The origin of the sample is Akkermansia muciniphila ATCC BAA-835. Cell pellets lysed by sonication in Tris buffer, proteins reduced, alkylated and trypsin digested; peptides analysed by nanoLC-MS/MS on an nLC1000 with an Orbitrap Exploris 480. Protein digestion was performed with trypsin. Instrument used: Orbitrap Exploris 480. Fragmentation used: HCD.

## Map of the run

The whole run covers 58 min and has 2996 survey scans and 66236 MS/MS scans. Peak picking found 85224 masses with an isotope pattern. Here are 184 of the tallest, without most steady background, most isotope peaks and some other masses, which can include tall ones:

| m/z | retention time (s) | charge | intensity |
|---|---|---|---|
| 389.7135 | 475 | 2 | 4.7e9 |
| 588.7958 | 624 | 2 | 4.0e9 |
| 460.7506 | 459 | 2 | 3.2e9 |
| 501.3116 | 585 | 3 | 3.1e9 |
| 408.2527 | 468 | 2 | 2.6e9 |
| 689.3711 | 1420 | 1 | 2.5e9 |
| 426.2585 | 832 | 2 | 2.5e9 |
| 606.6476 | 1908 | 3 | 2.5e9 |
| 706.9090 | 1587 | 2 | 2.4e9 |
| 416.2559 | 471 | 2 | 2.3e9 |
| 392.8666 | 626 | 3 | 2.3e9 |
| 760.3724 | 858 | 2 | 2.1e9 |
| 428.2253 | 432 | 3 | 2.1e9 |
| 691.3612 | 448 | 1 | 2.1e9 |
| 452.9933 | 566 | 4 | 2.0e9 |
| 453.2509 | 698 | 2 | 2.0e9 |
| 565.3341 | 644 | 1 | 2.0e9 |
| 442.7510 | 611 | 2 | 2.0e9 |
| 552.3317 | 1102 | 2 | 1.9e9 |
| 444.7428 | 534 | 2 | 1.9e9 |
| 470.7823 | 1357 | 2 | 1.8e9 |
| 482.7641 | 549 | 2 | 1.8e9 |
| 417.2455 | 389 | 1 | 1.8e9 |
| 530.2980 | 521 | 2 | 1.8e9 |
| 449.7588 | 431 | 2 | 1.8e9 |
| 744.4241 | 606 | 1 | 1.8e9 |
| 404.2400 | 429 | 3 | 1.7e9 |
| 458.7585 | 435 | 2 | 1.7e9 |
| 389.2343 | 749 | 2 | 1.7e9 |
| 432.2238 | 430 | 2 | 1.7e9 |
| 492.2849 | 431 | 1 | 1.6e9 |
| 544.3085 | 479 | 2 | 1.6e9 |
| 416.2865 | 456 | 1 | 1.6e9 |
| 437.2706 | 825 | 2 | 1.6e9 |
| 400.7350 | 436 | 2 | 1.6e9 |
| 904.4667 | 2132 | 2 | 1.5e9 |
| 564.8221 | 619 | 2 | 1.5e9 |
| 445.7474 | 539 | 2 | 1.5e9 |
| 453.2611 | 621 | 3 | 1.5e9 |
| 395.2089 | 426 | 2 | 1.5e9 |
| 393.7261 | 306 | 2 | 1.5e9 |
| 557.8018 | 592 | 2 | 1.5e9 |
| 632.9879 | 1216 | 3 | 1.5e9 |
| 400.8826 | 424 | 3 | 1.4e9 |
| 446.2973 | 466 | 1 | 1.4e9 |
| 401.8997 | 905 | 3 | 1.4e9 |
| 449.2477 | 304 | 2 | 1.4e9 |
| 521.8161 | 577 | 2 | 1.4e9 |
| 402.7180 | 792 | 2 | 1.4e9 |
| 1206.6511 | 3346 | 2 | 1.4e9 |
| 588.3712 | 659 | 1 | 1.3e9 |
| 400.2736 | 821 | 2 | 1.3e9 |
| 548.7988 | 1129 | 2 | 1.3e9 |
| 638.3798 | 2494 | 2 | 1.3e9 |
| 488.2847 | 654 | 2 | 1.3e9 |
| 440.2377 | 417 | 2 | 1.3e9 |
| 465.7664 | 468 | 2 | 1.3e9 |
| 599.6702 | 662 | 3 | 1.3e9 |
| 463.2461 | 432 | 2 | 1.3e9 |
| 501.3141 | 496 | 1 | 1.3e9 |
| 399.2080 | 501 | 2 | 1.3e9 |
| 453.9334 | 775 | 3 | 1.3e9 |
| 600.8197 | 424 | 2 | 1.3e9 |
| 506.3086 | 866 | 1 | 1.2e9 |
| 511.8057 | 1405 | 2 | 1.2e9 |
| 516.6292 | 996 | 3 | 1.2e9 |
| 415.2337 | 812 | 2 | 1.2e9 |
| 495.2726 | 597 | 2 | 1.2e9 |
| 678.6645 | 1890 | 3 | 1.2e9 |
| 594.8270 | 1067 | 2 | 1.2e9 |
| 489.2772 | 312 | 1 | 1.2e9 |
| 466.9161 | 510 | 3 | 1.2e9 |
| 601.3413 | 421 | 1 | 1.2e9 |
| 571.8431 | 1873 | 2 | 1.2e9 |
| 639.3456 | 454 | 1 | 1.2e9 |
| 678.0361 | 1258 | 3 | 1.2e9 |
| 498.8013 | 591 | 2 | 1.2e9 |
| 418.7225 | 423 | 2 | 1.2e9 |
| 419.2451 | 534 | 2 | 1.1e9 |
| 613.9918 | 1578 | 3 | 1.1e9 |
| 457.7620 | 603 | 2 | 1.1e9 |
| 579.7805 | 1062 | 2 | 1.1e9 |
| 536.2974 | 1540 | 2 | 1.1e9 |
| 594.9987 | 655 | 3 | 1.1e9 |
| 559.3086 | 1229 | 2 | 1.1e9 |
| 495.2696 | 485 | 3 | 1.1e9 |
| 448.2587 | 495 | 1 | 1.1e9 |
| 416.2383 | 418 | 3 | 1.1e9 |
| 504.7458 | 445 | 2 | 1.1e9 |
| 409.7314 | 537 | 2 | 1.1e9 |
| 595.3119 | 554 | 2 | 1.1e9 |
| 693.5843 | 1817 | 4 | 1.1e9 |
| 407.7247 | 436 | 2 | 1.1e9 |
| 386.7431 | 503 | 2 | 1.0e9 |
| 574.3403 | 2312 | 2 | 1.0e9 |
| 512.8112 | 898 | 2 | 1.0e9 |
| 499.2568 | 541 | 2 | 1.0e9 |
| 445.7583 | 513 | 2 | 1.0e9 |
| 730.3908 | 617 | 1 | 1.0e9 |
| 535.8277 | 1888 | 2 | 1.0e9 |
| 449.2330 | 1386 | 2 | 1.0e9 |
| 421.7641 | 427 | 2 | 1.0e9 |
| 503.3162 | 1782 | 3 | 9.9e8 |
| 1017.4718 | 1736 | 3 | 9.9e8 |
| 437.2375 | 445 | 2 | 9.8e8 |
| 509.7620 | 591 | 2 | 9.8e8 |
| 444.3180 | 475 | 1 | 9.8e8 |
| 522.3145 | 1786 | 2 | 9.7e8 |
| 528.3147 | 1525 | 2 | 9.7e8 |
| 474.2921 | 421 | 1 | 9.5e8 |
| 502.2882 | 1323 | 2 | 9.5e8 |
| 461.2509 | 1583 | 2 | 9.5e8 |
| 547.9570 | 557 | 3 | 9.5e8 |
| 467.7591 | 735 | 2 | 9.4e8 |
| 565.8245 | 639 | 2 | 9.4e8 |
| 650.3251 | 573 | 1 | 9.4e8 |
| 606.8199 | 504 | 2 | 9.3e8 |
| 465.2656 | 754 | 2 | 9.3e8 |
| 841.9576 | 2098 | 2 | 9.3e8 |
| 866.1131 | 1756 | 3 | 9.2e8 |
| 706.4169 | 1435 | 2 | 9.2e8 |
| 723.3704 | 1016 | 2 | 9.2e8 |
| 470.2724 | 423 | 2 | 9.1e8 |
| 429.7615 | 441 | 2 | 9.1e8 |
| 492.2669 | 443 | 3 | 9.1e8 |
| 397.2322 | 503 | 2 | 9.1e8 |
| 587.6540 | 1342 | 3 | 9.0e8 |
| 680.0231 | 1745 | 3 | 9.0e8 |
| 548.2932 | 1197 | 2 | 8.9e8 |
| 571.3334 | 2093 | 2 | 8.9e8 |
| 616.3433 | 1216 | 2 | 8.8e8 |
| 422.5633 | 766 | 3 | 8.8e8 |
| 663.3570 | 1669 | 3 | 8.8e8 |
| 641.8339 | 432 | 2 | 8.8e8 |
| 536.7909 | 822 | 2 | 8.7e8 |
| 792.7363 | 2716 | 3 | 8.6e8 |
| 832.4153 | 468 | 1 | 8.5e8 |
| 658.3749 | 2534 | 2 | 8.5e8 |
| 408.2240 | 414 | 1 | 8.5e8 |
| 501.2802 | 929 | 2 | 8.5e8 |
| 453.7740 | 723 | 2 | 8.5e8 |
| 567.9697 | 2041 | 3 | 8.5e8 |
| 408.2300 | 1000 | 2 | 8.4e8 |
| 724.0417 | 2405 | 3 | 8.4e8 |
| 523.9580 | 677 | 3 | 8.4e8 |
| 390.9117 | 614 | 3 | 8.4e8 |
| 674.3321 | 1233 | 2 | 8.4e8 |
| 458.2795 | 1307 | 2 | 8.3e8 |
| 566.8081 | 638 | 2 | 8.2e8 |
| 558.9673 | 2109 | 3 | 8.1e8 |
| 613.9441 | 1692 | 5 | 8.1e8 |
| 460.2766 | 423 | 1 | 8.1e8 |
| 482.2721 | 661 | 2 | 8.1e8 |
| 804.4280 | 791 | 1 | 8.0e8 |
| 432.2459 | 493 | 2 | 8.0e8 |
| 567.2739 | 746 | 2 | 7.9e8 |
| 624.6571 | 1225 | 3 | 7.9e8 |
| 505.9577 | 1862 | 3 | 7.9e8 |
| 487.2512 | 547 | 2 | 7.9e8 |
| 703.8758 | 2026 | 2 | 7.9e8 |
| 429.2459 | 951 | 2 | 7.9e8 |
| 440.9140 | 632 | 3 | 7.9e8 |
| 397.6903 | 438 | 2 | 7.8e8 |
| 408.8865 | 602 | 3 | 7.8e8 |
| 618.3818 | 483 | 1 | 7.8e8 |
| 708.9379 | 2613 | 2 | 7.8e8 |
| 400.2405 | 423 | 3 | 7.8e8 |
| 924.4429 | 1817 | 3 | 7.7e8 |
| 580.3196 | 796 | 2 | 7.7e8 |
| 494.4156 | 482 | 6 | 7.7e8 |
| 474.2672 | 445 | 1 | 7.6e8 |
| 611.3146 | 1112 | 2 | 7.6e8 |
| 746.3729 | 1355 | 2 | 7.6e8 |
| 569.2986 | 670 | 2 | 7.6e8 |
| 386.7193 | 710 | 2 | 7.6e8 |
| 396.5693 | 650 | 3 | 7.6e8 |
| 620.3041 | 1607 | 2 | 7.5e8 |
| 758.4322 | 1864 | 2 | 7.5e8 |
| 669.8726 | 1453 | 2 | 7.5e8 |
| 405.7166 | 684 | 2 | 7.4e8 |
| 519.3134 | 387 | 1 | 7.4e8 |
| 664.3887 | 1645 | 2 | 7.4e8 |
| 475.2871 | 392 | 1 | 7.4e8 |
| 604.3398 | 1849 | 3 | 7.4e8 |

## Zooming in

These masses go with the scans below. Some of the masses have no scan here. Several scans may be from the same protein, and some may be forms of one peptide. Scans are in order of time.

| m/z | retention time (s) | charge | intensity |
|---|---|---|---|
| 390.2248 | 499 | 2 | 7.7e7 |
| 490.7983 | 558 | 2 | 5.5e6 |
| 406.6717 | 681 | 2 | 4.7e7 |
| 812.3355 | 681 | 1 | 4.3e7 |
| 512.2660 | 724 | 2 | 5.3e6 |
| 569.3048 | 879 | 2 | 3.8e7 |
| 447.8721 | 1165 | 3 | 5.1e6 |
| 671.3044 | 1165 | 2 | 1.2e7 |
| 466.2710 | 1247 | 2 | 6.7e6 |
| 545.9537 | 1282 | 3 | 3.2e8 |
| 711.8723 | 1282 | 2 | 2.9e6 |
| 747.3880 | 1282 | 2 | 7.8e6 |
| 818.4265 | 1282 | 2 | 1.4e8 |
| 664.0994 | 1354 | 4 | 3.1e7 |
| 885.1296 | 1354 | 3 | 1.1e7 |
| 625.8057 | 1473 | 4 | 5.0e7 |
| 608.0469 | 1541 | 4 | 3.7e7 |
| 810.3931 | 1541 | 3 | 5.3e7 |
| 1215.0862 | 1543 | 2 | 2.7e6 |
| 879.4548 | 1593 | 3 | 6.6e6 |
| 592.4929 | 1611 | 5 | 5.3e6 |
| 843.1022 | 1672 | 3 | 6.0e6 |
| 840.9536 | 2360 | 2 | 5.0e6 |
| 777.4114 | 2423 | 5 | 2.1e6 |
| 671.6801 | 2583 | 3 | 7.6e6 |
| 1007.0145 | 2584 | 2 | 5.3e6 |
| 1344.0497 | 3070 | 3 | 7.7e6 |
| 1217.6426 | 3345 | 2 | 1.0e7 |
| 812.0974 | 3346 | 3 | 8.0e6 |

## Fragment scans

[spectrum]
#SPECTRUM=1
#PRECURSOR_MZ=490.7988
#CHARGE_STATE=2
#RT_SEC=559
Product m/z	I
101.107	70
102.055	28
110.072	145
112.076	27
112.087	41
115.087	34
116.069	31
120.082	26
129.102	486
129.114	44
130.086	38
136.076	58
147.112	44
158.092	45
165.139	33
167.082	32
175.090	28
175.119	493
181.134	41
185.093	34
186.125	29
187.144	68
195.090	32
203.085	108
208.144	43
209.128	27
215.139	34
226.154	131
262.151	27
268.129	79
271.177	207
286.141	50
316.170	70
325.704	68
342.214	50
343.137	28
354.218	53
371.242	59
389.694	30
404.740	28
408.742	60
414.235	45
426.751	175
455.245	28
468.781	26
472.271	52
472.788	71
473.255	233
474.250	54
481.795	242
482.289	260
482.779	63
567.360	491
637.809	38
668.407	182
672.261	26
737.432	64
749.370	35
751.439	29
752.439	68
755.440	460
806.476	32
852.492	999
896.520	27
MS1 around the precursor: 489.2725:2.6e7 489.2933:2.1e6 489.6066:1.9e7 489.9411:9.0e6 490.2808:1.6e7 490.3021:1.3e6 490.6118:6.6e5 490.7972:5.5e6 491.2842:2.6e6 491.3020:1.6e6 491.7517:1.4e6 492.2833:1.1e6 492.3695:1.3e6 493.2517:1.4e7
Best hit: KPSTPVPVR (secure, 99%)
Interpreted peaks: 101.107 a1, 112.087 immonium R-17, 129.114 immonium R, 158.092 y1-17, 167.082 int. PS-18, 175.119 y1, 185.093 int. PS, 208.144 b2-18, 209.128 b2-17, 226.154 b2, 268.129 int. PST-18, 286.141 int. PST, 325.704 y6-18^2, 371.242 y3, 414.235 b4, 426.751 y8^2, 481.795 precursor-18^2, 482.289 precursor-17^2, 567.360 y5, 668.407 y6, 737.432 y7-18, 755.440 y7, 806.476 b8, 852.492 y8

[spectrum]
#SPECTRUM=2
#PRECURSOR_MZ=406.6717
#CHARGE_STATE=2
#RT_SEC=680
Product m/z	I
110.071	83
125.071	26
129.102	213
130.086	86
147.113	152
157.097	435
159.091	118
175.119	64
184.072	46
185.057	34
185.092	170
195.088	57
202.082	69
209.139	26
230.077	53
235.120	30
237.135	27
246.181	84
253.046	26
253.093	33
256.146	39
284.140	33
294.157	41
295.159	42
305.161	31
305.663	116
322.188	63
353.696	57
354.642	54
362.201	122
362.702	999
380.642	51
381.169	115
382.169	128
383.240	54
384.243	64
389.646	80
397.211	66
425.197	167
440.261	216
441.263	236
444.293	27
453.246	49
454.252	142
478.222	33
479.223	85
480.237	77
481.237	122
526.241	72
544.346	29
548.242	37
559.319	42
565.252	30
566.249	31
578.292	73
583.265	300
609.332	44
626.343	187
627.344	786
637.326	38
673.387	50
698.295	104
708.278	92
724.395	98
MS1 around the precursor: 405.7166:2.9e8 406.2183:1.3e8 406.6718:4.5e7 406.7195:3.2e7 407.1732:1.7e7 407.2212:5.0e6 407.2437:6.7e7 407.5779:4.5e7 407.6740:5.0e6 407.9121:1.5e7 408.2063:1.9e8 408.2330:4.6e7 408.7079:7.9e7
Best hit: NDGTCFR (probable, 90%)
Interpreted peaks: 175.119 y1, 202.082 a2, 230.077 b2, 305.161 y2-17, 322.188 y2, 425.197 y3, 526.241 y4, 565.252 y5-18, 583.265 y5, 698.295 y6

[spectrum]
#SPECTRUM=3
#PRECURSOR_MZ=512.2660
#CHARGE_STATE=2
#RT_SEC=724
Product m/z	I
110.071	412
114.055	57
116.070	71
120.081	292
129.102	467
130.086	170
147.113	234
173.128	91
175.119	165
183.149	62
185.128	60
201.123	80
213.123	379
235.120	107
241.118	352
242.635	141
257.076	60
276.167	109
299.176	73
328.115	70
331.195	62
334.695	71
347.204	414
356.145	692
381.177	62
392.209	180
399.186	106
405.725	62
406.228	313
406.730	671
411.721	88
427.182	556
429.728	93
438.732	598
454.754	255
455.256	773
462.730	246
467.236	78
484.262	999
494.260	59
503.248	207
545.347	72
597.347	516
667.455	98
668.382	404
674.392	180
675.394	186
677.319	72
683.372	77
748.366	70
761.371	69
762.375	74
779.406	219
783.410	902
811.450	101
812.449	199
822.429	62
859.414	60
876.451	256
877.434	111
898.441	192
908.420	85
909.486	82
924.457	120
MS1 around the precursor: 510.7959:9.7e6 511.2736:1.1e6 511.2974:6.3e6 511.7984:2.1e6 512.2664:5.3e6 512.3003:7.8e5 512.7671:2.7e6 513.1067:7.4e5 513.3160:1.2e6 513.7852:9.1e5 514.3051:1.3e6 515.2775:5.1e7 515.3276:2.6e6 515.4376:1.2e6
Best hit: FPYREPSK (secure, 99%)
Interpreted peaks: 120.081 immonium F, 129.102 y1-18, 130.086 y1-17, 147.113 y1, 331.195 y3, 429.728 y7-18^2, 438.732 y7^2, 762.375 y6-17, 779.406 y6, 859.414 b7-18, 876.451 y7, 877.434 b7

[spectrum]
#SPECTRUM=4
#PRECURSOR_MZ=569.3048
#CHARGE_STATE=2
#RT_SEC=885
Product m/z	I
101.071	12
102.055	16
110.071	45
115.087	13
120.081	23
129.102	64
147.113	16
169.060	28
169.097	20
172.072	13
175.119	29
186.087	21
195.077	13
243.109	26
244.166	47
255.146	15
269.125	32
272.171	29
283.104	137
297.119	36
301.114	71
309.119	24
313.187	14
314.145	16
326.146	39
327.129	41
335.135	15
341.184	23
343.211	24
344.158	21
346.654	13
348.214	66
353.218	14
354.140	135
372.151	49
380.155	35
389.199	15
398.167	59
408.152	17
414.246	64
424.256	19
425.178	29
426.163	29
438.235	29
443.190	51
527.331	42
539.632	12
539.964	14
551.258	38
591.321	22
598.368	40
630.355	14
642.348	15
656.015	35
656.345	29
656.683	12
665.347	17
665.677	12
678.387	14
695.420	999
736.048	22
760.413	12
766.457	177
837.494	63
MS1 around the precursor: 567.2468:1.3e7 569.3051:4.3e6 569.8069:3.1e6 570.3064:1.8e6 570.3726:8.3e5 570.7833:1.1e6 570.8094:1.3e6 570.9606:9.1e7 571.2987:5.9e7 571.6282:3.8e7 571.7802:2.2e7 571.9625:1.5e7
Best hit: EGNAAPAIAAPR (secure, 99%)
Interpreted peaks: 102.055 a1, 169.060 b2-18, 169.097 int. AP, 172.072 int. GN, 175.119 y1, 186.087 int. NA, 243.109 int. GNA, 255.146 y2-17, 272.171 y2, 283.104 b3-18, 301.114 b3, 314.145 int. GNAA, 343.211 y3, 344.158 a4, 348.214 y7^2, 353.218 int. APAI, 354.140 b4-18, 372.151 b4, 414.246 y4, 424.256 int. PAIAA, 425.178 b5-18, 426.163 b5-17, 443.190 b5, 527.331 y5, 598.368 y6, 678.387 y7-17, 695.420 y7, 766.457 y8, 837.494 y9

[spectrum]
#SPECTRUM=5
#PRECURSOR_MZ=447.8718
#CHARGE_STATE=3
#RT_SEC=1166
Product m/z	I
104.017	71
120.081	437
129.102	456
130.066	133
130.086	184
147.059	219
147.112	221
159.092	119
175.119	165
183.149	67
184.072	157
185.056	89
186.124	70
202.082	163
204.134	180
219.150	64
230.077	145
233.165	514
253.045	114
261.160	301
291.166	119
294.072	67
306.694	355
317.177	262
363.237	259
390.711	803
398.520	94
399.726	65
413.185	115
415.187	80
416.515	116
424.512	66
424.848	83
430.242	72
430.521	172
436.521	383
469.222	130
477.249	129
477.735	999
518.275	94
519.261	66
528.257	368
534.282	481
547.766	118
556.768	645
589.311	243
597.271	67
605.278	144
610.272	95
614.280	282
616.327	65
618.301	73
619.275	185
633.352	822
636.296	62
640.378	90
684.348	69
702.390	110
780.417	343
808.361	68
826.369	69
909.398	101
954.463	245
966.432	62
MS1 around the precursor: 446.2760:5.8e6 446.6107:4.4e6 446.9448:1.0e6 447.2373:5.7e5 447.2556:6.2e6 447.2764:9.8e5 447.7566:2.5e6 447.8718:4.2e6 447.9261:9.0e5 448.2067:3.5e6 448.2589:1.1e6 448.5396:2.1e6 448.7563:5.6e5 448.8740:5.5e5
Best hit: NDGTC(+71.04)FRWSGK (probable, 90%)
Interpreted peaks: 120.081 immonium F, 129.102 y1-18, 130.086 y1-17, 147.112 y1, 159.092 immonium W, 186.124 y2-18, 202.082 a2, 204.134 y2, 230.077 b2, 291.166 y3, 317.177 y5^2, 390.711 y6^2, 469.222 y7-17^2, 477.249 y4, 477.735 y7^2, 528.257 y8^2, 547.766 y9-18^2, 556.768 y9^2, 605.278 y10-18^2, 614.280 y10^2, 616.327 y5-17, 633.352 y5, 780.417 y6, 954.463 y7

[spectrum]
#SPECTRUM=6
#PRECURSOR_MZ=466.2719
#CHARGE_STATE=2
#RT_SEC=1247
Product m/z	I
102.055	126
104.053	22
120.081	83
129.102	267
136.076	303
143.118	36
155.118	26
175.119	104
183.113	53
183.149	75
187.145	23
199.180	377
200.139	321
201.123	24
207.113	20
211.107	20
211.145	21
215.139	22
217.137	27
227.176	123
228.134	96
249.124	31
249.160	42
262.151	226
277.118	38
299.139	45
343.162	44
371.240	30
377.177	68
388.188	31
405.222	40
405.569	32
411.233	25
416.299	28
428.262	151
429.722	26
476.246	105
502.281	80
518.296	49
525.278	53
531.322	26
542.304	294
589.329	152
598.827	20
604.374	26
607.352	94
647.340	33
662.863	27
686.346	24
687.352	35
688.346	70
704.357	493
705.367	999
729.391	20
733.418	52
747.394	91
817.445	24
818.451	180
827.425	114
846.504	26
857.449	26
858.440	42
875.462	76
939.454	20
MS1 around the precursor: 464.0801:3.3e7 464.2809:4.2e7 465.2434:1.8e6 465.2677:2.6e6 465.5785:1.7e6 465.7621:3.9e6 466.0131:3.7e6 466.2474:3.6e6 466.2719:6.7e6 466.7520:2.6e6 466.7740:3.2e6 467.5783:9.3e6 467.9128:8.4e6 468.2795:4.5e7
Best hit: LLYNGPVR (secure, 99%)
Interpreted peaks: 136.076 immonium Y, 175.119 y1, 199.180 a2, 227.176 b2, 371.240 y3, 411.233 y4-17, 428.262 y4, 525.278 y5-17, 542.304 y5, 688.346 y6-17, 705.367 y6, 818.451 y7
Another precursor seems to contribute: NLDLVDSR/2 at m/z 466.25, with 228.134 b2, 262.151 y2, 343.162 b3, 377.177 y3, 476.246 y4, 589.329 y5, 704.357 y6, 817.445 y7

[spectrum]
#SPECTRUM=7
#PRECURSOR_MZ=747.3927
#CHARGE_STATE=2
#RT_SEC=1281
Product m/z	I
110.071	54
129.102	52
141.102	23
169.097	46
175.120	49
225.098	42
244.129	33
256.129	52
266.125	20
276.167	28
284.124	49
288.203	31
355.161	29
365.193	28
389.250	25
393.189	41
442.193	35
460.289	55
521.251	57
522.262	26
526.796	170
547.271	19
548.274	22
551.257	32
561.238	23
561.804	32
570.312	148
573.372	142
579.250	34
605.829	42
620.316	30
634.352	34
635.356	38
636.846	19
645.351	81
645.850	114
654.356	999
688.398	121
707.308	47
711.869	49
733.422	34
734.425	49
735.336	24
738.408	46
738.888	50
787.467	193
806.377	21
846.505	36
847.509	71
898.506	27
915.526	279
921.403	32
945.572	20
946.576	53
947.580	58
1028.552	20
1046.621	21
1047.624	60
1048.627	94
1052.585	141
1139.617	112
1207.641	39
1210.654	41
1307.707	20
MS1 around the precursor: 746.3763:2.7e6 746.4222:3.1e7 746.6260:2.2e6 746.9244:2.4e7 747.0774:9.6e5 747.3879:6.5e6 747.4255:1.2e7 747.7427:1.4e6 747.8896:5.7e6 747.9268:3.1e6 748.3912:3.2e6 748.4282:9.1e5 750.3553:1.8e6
Best hit: ADPASHQVDIALTR (secure, 99%)
Interpreted peaks: 110.071 immonium H, 141.102 int. PA-28, 169.097 int. PA, 175.120 y1, 225.098 int. SH, 256.129 a3, 266.125 int. HQ, 276.167 y2, 284.124 b3, 355.161 b4, 365.193 int. HQV, 389.250 y3, 393.189 int. PASH, 442.193 b5, 460.289 y4, 526.796 y9^2, 551.257 a6, 561.238 b6-18, 561.804 y10-17^2, 570.312 y10^2, 573.372 y5, 579.250 b6, 605.829 y11^2, 620.316 int. PASHQV, 645.351 y12-18^2, 645.850 y12-18^2 iso1, 654.356 y12^2, 688.398 y6, 707.308 b7, 711.869 y13^2, 787.467 y7, 806.377 b8, 898.506 y8-17, 915.526 y8, 921.403 b9, 1052.585 y9, 1139.617 y10, 1210.654 y11, 1307.707 y12

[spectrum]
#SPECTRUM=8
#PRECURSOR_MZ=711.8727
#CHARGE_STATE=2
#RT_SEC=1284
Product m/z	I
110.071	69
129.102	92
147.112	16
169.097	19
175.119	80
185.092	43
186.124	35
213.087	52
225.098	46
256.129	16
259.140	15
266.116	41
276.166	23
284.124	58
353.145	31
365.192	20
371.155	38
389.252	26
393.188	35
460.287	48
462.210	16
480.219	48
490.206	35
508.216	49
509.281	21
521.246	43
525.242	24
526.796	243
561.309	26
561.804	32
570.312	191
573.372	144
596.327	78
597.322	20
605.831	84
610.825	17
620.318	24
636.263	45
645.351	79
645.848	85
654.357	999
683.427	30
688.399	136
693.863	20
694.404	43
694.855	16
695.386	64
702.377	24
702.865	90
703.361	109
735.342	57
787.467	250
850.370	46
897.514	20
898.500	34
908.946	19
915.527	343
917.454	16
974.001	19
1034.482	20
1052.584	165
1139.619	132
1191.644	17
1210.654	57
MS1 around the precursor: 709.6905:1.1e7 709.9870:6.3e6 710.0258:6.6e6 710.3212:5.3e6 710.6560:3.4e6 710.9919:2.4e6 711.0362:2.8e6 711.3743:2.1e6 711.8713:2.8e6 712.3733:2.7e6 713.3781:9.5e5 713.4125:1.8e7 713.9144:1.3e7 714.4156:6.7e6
Against scan 7, this peptide measures about 71.04 Da lighter. The two peak together, so the shorter may have broken off the longer in the ion source. Recurring here: that scan's y8, y9, y9^2, y10, y10^2, y11, y11^2 and y12^2. Shifted by that mass: that scan's b3 to 213.087 (b2 here), b4 to 284.124 (b3 here), b5 to 371.155 (b4 here), b6 to 508.216 (b5 here), b8 to 735.342 (b7 here).
Best hit: DPASHQVDIALTR (secure, 99%)
Interpreted peaks: 110.071 immonium H, 169.097 int. PA, 175.119 y1, 185.092 a2, 213.087 b2, 225.098 int. SH, 256.129 a3, 259.140 y2-17, 266.116 b3-18, 276.166 y2, 284.124 b3, 353.145 b4-18, 365.192 int. HQV, 371.155 b4, 389.252 y3, 393.188 int. PASH, 460.287 y4, 480.219 a5, 490.206 b5-18, 508.216 b5, 521.246 int. PASHQ, 526.796 y9^2, 561.309 y10-18^2, 561.804 y10-17^2, 570.312 y10^2, 573.372 y5, 597.322 y11-17^2, 605.831 y11^2, 620.318 int. PASHQV, 645.351 y12-18^2, 645.848 y12-17^2, 654.357 y12^2, 688.399 y6, 702.865 precursor-18^2, 703.361 precursor-17^2, 735.342 b7, 787.467 y7, 850.370 b8, 897.514 y8-18, 898.500 y8-17, 915.527 y8, 1034.482 b10, 1052.584 y9, 1139.619 y10, 1210.654 y11

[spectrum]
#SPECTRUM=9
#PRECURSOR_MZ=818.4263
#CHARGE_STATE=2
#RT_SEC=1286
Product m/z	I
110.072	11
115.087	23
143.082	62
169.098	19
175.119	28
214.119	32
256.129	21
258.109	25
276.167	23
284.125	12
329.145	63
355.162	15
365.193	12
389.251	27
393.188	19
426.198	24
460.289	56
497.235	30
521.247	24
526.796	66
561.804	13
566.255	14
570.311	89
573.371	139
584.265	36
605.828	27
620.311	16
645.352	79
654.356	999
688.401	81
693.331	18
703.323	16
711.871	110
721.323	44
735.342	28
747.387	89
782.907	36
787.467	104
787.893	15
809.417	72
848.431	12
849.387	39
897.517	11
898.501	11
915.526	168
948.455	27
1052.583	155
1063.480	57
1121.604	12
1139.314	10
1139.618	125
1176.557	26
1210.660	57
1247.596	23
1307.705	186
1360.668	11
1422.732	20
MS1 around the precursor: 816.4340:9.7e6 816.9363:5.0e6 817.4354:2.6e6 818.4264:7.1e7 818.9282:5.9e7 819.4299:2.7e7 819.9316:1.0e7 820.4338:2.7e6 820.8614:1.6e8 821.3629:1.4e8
Relative to scan 7, this peptide measures about 142.07 Da heavier. The two peak together, so the shorter may have broken off the longer in the ion source. Shared peaks include scan 7's y9^2, y10, y10^2, y11, y11^2, y12, y12^2 and y13^2. Moved by the same mass: that scan's b3 to 426.198 (b5 here), b4 to 497.235 (b6 here), b5 to 584.265 (b7 here), b6 to 721.323 (b8 here), b7 to 849.387 (b9 here).
Best hit: AAADPASHQVDIALTR (secure, 99%)
Interpreted peaks: 110.072 immonium H, 115.087 a2, 143.082 b2, 169.098 int. PA, 175.119 y1, 214.119 b3, 256.129 int. PAS, 258.109 int. AAD, 276.167 y2, 284.125 int. ADP, 329.145 b4, 355.162 int. AADP, 365.193 int. HQV, 389.251 y3, 393.188 int. PASH, 426.198 b5, 460.289 y4, 497.235 b6, 521.247 int. PASHQ, 526.796 y9^2, 561.804 y10-17^2, 566.255 b7-18, 570.311 y10^2, 573.371 y5, 584.265 b7, 605.828 y11^2, 620.311 int. PASHQV, 645.352 y12-18^2, 654.356 y12^2, 688.401 y6, 693.331 a8, 703.323 b8-18, 711.871 y13^2, 721.323 b8, 747.387 y14^2, 782.907 y15^2, 787.467 y7, 809.417 precursor-18^2, 849.387 b9, 897.517 y8-18, 898.501 y8-17, 915.526 y8, 948.455 b10, 1052.583 y9, 1063.480 b11, 1121.604 y10-18, 1139.618 y10, 1176.557 b12, 1210.660 y11, 1247.596 b13, 1307.705 y12, 1422.732 y13

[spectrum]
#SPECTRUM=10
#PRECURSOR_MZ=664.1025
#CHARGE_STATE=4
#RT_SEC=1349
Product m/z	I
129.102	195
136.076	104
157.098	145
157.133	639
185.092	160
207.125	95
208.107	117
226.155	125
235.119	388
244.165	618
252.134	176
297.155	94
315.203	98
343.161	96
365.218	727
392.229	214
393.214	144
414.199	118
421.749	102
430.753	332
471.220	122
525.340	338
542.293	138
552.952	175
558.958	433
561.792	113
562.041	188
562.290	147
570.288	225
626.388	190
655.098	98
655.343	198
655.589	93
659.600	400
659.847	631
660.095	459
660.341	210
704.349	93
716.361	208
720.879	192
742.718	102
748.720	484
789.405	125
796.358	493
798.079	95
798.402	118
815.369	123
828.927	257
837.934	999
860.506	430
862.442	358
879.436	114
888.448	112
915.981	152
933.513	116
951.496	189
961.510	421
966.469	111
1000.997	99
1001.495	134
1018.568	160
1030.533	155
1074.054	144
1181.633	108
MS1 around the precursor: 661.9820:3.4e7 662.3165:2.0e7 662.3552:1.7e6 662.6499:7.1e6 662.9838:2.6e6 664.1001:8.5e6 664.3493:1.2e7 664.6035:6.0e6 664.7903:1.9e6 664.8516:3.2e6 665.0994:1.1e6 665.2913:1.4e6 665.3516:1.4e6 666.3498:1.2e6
Best hit: QPAIPSSAAGVPHTSAYSAPHTPLAPK (secure, 99%)
Interpreted peaks: 129.102 y1-18, 136.076 immonium Y, 157.098 int. GV, 185.092 int. PS, 207.125 int. PH-28, 208.107 b2-18, 226.155 y2-18, 235.119 int. PH, 244.165 y2, 297.155 b3, 315.203 y3, 343.161 int. PSSA, 392.229 b4-18, 393.214 b4-17, 414.199 int. PSSAA, 421.749 y8-18^2, 430.753 y8^2, 471.220 int. PSSAAG, 525.340 y5, 558.958 y16^3, 626.388 y6, 659.600 precursor-18^4, 659.847 precursor-17^4, 660.095 precursor-17^4 iso1, 660.341 precursor-17^4 iso2, 716.361 y22^3, 720.879 y14^2, 748.720 y23^3, 789.405 y15^2, 828.927 y16-18^2, 837.934 y16^2, 860.506 y8, 862.442 b10-18, 888.448 b19-18^2, 915.981 y18^2, 951.496 y19^2, 961.510 b11-18, 1018.568 y10, 1030.533 y21^2, 1074.054 y22^2, 1181.633 y11

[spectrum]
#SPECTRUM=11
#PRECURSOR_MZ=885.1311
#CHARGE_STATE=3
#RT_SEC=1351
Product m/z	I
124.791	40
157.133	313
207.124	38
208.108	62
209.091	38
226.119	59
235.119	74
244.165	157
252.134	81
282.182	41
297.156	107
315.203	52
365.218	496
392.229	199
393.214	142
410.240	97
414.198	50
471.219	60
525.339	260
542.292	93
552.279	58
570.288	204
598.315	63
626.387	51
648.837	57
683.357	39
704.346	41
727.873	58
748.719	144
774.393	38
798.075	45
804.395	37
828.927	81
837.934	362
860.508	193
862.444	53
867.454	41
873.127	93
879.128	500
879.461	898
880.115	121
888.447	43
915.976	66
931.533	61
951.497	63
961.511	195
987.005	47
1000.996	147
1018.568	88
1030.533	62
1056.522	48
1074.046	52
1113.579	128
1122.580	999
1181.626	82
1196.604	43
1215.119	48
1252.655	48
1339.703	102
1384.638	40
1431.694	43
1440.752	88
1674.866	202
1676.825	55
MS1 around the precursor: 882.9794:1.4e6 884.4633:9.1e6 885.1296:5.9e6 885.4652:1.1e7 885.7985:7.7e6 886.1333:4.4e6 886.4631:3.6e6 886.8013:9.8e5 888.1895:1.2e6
Same neutral mass as scan 10, at another charge and at about the same time. Recurring here: scan 10's y8, y10, y11, y16^2, y18^2, y19^2, y21^2 and y22^2.
Best hit: QPAIPSSAAGVPHTSAYSAPHTPLAPK (secure, 99%)
Interpreted peaks: 207.124 int. PH-28, 208.108 b2-18, 209.091 b2-17, 226.119 b2, 235.119 int. PH, 244.165 y2, 282.182 int. PAI, 297.156 b3, 315.203 y3, 392.229 b4-18, 393.214 b4-17, 410.240 b4, 414.198 int. PSSAA, 471.219 int. PSSAAG, 525.339 y5, 598.315 b13-18^2, 626.387 y6, 648.837 b14-18^2, 727.873 b16-18^2, 828.927 y16-18^2, 837.934 y16^2, 860.508 y8, 862.444 b10-18, 879.128 precursor-18^3, 879.461 precursor-17^3, 888.447 b19-18^2, 915.976 y18^2, 931.533 y9, 951.497 y19^2, 961.511 b11-18, 987.005 y20^2, 1018.568 y10, 1030.533 y21^2, 1056.522 b22-17^2, 1074.046 y22^2, 1113.579 y23-18^2, 1122.580 y23^2, 1181.626 y11, 1196.604 b13-17, 1339.703 y13, 1440.752 y14, 1674.866 y16

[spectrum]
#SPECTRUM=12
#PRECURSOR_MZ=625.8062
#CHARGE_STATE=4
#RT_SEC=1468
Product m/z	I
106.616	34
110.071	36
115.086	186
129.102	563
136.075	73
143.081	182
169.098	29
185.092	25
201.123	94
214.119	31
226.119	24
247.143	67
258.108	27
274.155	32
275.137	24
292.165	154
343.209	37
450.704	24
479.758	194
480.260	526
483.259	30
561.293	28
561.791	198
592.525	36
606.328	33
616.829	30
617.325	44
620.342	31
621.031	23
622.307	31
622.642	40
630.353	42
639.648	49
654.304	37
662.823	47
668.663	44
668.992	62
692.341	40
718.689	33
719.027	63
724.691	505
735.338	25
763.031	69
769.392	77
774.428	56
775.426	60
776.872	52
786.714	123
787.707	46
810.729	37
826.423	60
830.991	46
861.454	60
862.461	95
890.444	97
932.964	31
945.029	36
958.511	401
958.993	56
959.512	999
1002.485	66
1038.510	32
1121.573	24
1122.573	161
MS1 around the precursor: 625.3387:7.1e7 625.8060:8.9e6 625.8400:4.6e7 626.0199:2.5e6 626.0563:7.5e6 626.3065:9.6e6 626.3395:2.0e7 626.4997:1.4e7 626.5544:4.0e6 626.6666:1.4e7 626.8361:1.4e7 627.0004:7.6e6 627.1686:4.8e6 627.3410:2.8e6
Against scan 9, this peptide measures about 864.36 Da heavier. Shared peaks include scan 9's b2 and b3. Moved by the same mass, divided by the ion's charge: scan 9's y10^2 to 1002.485 (y17^2 here).
Best hit: AAADPASHQVDIALTRNDGTC(+71.04)FR (favoured, 65%)
Interpreted peaks: 110.071 immonium H, 115.086 a2, 143.081 b2, 214.119 b3, 258.108 int. AAD, 639.648 y16^3, 654.304 y5, 662.823 y11^2, 668.663 y17^3, 668.992 b20^3, 692.341 y18^3, 724.691 y19^3, 763.031 y20^3, 776.872 y13^2, 786.714 y21^3, 826.423 y14^2, 890.444 y15^2, 1002.485 y17^2

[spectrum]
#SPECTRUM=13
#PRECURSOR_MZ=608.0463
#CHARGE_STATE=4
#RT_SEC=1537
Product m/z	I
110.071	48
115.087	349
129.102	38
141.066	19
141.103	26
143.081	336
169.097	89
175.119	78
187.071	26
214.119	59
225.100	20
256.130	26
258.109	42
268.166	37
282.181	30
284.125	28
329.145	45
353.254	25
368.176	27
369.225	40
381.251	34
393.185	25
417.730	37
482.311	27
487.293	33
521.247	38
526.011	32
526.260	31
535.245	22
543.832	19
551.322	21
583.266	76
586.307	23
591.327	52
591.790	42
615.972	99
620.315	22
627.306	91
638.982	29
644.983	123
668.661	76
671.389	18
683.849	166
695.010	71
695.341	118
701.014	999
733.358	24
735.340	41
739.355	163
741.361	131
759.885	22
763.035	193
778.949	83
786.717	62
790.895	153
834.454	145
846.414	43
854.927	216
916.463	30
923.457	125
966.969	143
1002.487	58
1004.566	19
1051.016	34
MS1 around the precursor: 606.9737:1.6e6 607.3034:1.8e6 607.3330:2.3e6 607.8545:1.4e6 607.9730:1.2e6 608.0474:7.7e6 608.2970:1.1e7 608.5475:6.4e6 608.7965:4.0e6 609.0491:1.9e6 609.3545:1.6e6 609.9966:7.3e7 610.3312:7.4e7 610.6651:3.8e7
Relative to scan 9, this peptide measures about 793.32 Da heavier. Recurring here: scan 9's b2, b3, b4 and y1. Shifted by that mass, divided by the ion's charge: scan 9's y9^2 to 923.457 (y16^2 here), y10^2 to 966.969 (y17^2 here), y11^2 to 1002.487 (y18^2 here), y12^2 to 1051.016 (y19^2 here).
Best hit: AAADPASHQVDIALTRNDGTCFR (secure, 99%)
Interpreted peaks: 110.071 immonium H, 115.087 a2, 141.103 int. PA-28, 143.081 b2, 169.097 int. PA, 175.119 y1, 187.071 int. AD, 214.119 b3, 225.100 int. SH, 256.130 int. PAS, 258.109 int. AAD, 284.125 int. ADP, 329.145 b4, 521.247 int. PASHQ, 535.245 y9^2, 583.266 y5, 591.790 y10^2, 615.972 y16^3, 620.315 int. PASHQV, 627.306 y11^2, 644.983 y17^3, 668.661 y18^3, 683.849 y12^2, 701.014 y19^3, 739.355 y20^3, 741.361 y13^2, 763.035 y21^3, 786.717 y22^3, 790.895 y14^2, 846.414 y15-17^2, 854.927 y15^2, 923.457 y16^2, 966.969 y17^2, 1002.487 y18^2, 1051.016 y19^2

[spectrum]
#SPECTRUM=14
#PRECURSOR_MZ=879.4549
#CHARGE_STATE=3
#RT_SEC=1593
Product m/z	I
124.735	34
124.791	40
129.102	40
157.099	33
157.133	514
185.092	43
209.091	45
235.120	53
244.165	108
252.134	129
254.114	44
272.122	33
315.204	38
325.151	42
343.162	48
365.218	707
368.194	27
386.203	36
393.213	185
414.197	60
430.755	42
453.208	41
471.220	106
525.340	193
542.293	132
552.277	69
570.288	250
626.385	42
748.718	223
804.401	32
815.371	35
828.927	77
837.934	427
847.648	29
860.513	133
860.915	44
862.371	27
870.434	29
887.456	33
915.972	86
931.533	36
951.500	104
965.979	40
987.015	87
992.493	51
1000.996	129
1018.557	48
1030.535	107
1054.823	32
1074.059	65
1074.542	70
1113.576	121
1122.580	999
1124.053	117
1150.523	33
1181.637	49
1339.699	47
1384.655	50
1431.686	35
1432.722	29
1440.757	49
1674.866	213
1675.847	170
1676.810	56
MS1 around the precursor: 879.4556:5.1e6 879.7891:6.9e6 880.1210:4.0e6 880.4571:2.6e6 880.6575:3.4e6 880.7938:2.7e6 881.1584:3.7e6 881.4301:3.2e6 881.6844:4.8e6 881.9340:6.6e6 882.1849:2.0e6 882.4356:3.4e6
Compared with scan 11, the neutral mass is about 17.03 Da lighter. The peaks in common include scan 11's y16, y16^2, y18^2, y19^2, y20^2, y21^2, y22^2 and y23^2. Moved by the same mass: that scan's b2 to 209.091, b4 to 393.213.
Best hit: (-17.03)-QPAIPSSAAGVPHTSAYSAPHTPLAPK (secure, 99%)
Interpreted peaks: 129.102 y1-18, 157.099 int. GV, 185.092 int. PS, 209.091 b2, 235.120 int. PH, 244.165 y2, 252.134 a3, 254.114 int. PSS-18, 272.122 int. PSS, 315.204 y3, 343.162 int. PSSA, 365.218 a4, 393.213 b4, 414.197 int. PSSAA, 430.755 y8^2, 471.220 int. PSSAAG, 525.340 y5, 626.385 y6, 828.927 y16-18^2, 837.934 y16^2, 860.513 y8, 887.456 y17^2, 915.972 y18^2, 931.533 y9, 951.500 y19^2, 987.015 y20^2, 1018.557 y10, 1030.535 y21^2, 1074.059 y22^2, 1113.576 y23-18^2, 1122.580 y23^2, 1181.637 y11, 1339.699 y13, 1440.757 y14, 1674.866 y16

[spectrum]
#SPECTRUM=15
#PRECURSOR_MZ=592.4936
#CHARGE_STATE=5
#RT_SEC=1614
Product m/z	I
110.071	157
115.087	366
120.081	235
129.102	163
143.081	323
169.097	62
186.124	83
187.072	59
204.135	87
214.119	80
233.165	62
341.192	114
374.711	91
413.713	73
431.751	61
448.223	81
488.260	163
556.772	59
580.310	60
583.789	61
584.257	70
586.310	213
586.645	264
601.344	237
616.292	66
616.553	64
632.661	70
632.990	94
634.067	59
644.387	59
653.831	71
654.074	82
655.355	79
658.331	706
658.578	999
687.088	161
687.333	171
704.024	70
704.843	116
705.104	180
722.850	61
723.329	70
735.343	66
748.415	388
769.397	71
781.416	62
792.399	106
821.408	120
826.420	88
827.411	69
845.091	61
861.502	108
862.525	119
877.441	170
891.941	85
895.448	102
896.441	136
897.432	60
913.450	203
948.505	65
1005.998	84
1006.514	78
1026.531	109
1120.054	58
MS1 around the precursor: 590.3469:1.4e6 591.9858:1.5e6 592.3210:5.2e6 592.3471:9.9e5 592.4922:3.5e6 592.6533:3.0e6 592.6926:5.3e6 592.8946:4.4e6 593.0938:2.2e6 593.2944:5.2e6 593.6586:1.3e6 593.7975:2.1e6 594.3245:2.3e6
Best hit: AAADPASHQVDIALTRNDGTC(+71.04)FRWSGK (outside chance, 35%)
Interpreted peaks: 110.071 immonium H, 115.087 a2, 120.081 immonium F, 129.102 y1-18, 143.081 b2, 186.124 a3, 204.135 y2, 214.119 b3, 556.772 y9^2, 632.661 y16^3, 632.990 y16^3 iso1, 704.024 y18^3, 722.850 b15-17^2, 792.399 y20^3, 821.408 y21^3, 845.091 y22^3, 877.441 y23^3, 891.941 y15^2, 1005.998 y17^2

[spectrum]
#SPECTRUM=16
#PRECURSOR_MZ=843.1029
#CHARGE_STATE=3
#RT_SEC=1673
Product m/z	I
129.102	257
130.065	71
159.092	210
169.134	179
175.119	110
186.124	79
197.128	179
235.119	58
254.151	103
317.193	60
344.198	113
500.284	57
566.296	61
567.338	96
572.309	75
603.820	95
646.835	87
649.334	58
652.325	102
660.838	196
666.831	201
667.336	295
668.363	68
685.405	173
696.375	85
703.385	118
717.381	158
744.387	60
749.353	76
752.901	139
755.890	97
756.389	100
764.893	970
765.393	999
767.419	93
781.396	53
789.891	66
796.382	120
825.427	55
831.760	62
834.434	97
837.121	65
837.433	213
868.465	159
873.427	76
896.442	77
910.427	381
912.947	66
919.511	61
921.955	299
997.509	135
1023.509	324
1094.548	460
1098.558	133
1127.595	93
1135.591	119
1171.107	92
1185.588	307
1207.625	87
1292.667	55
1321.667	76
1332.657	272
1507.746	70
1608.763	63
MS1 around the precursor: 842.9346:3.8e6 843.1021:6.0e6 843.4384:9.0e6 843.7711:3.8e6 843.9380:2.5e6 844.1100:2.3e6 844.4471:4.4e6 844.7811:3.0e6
Best hit: WSGKLLPHTGENIALNETYVER (secure, 99%)
Interpreted peaks: 159.092 immonium W, 175.119 y1, 186.124 int. GK, 235.119 int. PH, 566.296 y4, 572.309 b5, 603.820 b11^2, 649.334 y5-18, 652.325 b12-17^2, 660.838 b12^2, 667.336 y5, 685.405 b6, 717.381 b13^2, 744.387 b14-17^2, 752.901 b14^2, 796.382 y6, 837.433 precursor-17^3, 873.427 y15^2, 910.427 y7, 912.947 y16-18^2, 919.511 b8, 921.955 y16^2, 1023.509 y8, 1094.548 y9, 1127.595 y20^2, 1171.107 y21^2, 1207.625 y10, 1321.667 y11, 1507.746 y13, 1608.763 y14

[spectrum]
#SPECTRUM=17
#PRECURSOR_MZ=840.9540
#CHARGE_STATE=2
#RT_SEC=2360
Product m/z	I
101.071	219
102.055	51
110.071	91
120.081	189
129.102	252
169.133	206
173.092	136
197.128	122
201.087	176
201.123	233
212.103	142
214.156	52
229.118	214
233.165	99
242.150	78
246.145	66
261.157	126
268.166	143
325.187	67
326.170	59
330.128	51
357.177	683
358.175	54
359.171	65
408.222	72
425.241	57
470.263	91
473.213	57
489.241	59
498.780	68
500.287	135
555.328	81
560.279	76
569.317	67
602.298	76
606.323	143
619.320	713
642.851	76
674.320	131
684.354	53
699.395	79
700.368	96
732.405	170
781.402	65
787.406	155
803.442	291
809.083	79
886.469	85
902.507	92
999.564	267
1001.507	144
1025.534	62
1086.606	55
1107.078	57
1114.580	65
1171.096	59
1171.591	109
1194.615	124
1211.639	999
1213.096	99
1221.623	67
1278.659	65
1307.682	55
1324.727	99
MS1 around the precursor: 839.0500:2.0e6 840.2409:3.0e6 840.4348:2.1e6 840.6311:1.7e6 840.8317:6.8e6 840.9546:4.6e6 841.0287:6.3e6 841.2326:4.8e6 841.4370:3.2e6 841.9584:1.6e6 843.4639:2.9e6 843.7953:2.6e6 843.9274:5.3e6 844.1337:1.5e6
Best hit: DIQLPLDVLNANNGGK (secure, 99%)
Interpreted peaks: 101.071 immonium Q, 129.102 y1-18, 201.123 a2, 229.118 b2, 261.157 y3, 326.170 int. PLD, 357.177 b3, 358.175 y4-17, 425.241 int. PLDV, 470.263 b4, 489.241 y5, 560.279 y6, 606.323 y12^2, 674.320 y7, 787.406 y8, 886.469 y9, 1001.507 y10, 1114.580 y11, 1194.615 y12-17, 1211.639 y12, 1307.682 y13-17, 1324.727 y13

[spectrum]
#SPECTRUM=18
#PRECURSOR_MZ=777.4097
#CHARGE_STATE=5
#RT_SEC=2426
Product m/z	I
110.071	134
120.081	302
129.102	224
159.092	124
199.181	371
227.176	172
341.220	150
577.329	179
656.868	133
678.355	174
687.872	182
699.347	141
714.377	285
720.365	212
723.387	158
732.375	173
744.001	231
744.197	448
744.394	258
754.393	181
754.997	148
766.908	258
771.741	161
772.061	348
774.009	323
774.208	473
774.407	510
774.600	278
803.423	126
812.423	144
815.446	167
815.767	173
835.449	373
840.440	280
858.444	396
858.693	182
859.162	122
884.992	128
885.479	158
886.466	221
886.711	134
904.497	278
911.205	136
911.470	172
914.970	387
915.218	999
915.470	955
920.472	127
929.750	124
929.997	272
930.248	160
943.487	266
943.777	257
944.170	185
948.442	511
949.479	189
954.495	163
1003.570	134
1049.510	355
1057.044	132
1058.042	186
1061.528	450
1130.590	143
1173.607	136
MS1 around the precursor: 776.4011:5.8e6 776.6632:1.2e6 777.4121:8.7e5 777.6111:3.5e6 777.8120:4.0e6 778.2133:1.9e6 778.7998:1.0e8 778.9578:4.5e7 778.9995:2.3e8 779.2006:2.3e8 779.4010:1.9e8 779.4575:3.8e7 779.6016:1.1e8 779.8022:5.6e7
Best hit: LLNISDRFVDHEALFSQEVNKDLLEQLQQRER (probable, 90%)
Interpreted peaks: 110.071 immonium H, 120.081 immonium F, 199.181 a2, 227.176 b2, 341.220 b3, 656.868 y10^2, 699.347 y5-17, 714.377 y11^2, 720.365 b12^2, 774.009 precursor-17^5, 774.208 precursor-17^5 iso1, 774.407 precursor-17^5 iso2, 803.423 b14-18^2, 812.423 b14^2, 815.446 y20^3, 835.449 y13^2, 858.444 y21^3, 884.992 y14^2, 920.472 b16-18^2, 1049.510 b18-17^2, 1057.044 y17^2, 1058.042 b18^2, 1130.590 y18^2, 1173.607 b10

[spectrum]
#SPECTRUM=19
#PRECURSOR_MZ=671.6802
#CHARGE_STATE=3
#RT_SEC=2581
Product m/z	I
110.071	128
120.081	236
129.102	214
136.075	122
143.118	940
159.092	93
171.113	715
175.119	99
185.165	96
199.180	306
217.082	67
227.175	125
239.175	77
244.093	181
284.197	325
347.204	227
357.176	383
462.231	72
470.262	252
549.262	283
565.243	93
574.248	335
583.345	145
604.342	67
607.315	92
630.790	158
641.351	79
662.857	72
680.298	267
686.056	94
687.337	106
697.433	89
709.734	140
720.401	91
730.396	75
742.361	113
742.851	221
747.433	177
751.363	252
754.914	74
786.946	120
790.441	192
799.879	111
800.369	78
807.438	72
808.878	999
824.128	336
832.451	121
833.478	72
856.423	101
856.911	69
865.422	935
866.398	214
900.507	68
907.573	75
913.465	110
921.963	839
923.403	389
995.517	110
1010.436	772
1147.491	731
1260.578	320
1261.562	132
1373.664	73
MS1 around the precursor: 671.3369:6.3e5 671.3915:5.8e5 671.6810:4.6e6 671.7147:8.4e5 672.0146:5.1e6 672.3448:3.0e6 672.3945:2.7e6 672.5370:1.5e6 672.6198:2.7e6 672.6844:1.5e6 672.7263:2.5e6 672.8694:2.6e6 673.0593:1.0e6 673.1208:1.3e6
Best hit: AVIIDQLLHSGWMSDATR (secure, 99%)
Interpreted peaks: 110.071 immonium H, 143.118 a2, 159.092 immonium W, 171.113 b2, 175.119 y1, 199.180 int. II-28, 227.175 int. II, 244.093 int. DQ, 284.197 b3, 347.204 y3, 357.176 int. IDQ, 462.231 y4, 470.262 int. IIDQ, 549.262 y5, 565.243 y10-18^2, 574.248 y10^2, 630.790 y11^2, 680.298 y6, 687.337 y12^2, 742.361 y13-18^2, 742.851 y13-17^2, 751.363 y13^2, 799.879 y14-18^2, 800.369 y14-17^2, 808.878 y14^2, 856.423 y15-18^2, 856.911 y15-17^2, 865.422 y15^2, 921.963 y16^2, 923.403 y8, 1010.436 y9, 1147.491 y10, 1260.578 y11, 1373.664 y12

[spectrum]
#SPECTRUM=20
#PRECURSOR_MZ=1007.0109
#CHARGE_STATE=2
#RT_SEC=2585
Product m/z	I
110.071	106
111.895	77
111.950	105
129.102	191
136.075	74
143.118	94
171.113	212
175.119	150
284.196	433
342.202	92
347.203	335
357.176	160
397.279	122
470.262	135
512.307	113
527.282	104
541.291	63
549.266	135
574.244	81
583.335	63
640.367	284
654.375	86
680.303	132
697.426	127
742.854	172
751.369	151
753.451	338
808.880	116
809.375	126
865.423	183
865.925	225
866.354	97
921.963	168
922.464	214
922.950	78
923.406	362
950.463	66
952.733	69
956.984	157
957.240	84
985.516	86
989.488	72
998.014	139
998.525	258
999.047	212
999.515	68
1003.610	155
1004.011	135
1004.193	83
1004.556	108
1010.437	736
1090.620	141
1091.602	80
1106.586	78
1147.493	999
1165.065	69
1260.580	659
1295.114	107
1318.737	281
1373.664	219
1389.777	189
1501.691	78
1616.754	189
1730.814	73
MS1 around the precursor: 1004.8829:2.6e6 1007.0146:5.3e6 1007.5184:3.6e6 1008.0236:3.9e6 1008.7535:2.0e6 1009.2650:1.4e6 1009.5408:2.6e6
The same neutral mass as scan 19, in a different charge state and at about the same time. Shared peaks include that scan's y10, y10^2, y11, y12, y13^2, y14^2, y15^2 and y16^2.
Best hit: AVIIDQLLHSGWMSDATR (probable, 90%)
Interpreted peaks: 110.071 immonium H, 143.118 a2, 171.113 b2, 175.119 y1, 284.196 b3, 342.202 int. IID, 347.203 y3, 357.176 int. IDQ, 397.279 b4, 470.262 int. IIDQ, 512.307 b5, 549.266 y5, 574.244 y10^2, 640.367 b6, 680.303 y6, 742.854 y13-17^2, 751.369 y13^2, 753.451 b7, 808.880 y14^2, 809.375 y14^2 iso1, 865.423 y15^2, 865.925 y15^2 iso1, 921.963 y16^2, 922.464 y16^2 iso1, 923.406 y8, 998.014 precursor-18^2, 1010.437 y9, 1090.620 b10, 1147.493 y10, 1260.580 y11, 1373.664 y12, 1616.754 y14

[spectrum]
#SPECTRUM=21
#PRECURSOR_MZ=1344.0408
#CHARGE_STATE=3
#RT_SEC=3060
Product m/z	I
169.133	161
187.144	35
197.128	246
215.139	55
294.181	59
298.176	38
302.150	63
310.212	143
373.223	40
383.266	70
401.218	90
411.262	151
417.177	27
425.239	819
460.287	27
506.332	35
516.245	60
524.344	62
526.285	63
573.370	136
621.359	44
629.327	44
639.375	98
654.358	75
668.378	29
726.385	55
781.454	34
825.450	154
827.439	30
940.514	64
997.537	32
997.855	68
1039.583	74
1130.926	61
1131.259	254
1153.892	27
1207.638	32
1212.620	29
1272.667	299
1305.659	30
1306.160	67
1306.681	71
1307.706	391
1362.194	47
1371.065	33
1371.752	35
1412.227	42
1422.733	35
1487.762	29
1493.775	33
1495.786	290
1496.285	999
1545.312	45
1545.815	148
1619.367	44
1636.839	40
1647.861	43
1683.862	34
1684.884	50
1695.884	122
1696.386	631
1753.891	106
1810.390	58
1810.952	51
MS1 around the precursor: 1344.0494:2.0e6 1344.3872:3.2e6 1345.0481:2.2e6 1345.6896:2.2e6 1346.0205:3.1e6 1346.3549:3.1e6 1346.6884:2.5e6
Best hit: ITPVLDPGFVPAVLWN(+0.98)QAFEAKAAADPASHQVDIALTR (outside chance, 20%); else ITPVLDPGFVPAVLWNQ(+0.98)AFEAKAAADPASHQVDIALTR (outside chance, 10%)
Same sequence; the site is what is uncertain.
Interpreted peaks (top candidate): 187.144 a2, 197.128 b2-18, 215.139 b2, 294.181 b3-18, 298.176 int. TPV, 302.150 int. PGF, 310.212 int. PVL, 383.266 a4, 401.218 int. PGFV, 411.262 b4, 417.177 int. DPGF, 425.239 int. PVLD, 460.287 y4, 506.332 b5-18, 524.344 b5, 573.370 y5, 621.359 b6-18, 639.375 b6, 654.358 y12^2, 940.514 b9, 1039.583 b10, 1272.667 y36^3, 1306.160 y24^2, 1307.706 y12, 1362.194 b26^2, 1412.227 y26^2, 1422.733 y13, 1487.762 y28-17^2, 1493.775 y14, 1496.285 y28^2, 1545.815 y29^2, 1647.861 y31^2, 1696.386 y32^2, 1753.891 y33^2

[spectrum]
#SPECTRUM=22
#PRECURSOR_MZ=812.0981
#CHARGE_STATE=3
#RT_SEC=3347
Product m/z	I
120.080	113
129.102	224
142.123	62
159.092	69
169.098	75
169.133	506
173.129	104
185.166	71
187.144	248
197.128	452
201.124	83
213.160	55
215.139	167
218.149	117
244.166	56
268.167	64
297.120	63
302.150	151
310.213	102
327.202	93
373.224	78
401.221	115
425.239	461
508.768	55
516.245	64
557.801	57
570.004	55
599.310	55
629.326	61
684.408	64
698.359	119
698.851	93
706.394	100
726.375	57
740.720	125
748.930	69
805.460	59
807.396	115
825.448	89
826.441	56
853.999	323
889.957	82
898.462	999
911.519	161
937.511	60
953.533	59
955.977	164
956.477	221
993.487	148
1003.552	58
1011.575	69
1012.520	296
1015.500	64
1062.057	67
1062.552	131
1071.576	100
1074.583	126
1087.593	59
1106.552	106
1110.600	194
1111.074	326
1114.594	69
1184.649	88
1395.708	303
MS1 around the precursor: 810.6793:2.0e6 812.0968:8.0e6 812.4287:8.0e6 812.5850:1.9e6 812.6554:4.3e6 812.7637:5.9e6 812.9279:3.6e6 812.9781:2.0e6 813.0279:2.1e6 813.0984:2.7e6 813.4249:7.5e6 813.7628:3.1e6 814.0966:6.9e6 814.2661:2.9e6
Best hit: no confident match

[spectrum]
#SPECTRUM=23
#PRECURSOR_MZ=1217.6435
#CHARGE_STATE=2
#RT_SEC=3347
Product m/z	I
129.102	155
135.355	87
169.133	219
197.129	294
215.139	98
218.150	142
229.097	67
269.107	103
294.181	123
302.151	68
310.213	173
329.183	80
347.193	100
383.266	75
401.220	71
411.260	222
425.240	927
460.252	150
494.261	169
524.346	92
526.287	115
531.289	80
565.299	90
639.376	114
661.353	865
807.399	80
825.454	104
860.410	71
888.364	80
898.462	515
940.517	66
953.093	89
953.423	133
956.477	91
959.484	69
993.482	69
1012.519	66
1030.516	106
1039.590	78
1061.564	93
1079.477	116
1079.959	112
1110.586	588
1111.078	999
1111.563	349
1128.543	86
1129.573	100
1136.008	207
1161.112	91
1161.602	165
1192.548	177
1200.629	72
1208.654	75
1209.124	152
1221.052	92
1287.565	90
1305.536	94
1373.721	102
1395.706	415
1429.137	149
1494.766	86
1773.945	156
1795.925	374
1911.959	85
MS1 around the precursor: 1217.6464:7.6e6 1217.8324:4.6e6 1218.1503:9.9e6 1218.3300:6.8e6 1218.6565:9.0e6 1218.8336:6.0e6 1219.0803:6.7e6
Best hit: unknown

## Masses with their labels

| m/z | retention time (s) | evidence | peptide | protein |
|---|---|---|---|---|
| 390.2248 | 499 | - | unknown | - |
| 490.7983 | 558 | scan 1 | KPSTPVPVR | Uncharacterized protein (B2UPQ4) |
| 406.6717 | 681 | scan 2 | NDGTCFR | ROK family protein (B2UPF0) |
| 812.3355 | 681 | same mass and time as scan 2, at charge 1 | NDGTCFR | ROK family protein (B2UPF0) |
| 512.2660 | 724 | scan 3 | FPYREPSK | Uncharacterized protein (B2UPN0) |
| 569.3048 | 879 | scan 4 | EGNAAPAIAAPR | Uncharacterized protein (B2UPQ4) |
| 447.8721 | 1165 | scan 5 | NDGTC(+71.04)FRWSGK | ROK family protein (B2UPF0) |
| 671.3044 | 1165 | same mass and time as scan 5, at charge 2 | NDGTC(+71.04)FRWSGK | ROK family protein (B2UPF0) |
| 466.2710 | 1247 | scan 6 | LLYNGPVR | Uncharacterized protein (B2UPQ4) |
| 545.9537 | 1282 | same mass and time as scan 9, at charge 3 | AAADPASHQVDIALTR | ROK family protein (B2UPF0) |
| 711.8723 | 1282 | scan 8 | DPASHQVDIALTR | ROK family protein (B2UPF0) |
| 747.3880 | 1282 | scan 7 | ADPASHQVDIALTR | ROK family protein (B2UPF0) |
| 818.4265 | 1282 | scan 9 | AAADPASHQVDIALTR | ROK family protein (B2UPF0) |
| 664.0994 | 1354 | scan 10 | QPAIPSSAAGVPHTSAYSAPHTPLAPK | Uncharacterized protein (B2UPQ4) |
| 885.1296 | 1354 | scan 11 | QPAIPSSAAGVPHTSAYSAPHTPLAPK | Uncharacterized protein (B2UPQ4) |
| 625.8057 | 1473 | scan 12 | AAADPASHQVDIALTRNDGTC(+71.04)FR (uncertain) | ROK family protein (B2UPF0), if the peptide is right |
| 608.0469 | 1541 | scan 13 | AAADPASHQVDIALTRNDGTCFR | ROK family protein (B2UPF0) |
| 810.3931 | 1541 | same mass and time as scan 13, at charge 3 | AAADPASHQVDIALTRNDGTCFR | ROK family protein (B2UPF0) |
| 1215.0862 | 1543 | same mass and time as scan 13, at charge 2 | AAADPASHQVDIALTRNDGTCFR | ROK family protein (B2UPF0) |
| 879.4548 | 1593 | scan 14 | (-17.03)-QPAIPSSAAGVPHTSAYSAPHTPLAPK | Uncharacterized protein (B2UPQ4) |
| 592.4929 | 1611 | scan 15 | AAADPASHQVDIALTRNDGTC(+71.04)FRWSGK (only a guess) | ROK family protein (B2UPF0), if the peptide is right |
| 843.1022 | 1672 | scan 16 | WSGKLLPHTGENIALNETYVER | ROK family protein (B2UPF0) |
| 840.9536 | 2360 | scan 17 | DIQLPLDVLNANNGGK | Uncharacterized protein (B2UPN0) |
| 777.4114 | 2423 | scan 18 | LLNISDRFVDHEALFSQEVNKDLLEQLQQRER | Uncharacterized protein (B2UPQ4) |
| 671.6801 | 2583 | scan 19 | AVIIDQLLHSGWMSDATR | Uncharacterized protein (B2UPQ4) |
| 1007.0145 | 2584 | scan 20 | AVIIDQLLHSGWMSDATR | Uncharacterized protein (B2UPQ4) |
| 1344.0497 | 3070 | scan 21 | ITPVLDPGFVPAVLWN(+0.98)QAFEAKAAADPASHQVDIALTR (only a guess) | ROK family protein (B2UPF0), if the peptide is right |
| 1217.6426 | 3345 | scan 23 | unknown | - |
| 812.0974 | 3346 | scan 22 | unknown | - |

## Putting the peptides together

- Scans 1, 4, 6, 10, 11, 14, 18, 19 and 20: 6 peptides of Uncharacterized protein (Amuc_2123, B2UPQ4). These scans cover residues 118-144, 174-185, 244-275, 405-413, 470-477 and 493-510 of its 516 residues.
- Scans 2, 5, 7, 8, 9, 13 and 16: 7 peptides of ROK family protein (Amuc_0590, B2UPF0). These scans cover residues 29-73 of its 460 residues. Scans 12, 15 and 21 may belong here too.
- Scans 3 and 17: 2 peptides of Uncharacterized protein (Amuc_2099, B2UPN0). These scans cover residues 23-38 and 280-287 of its 304 residues.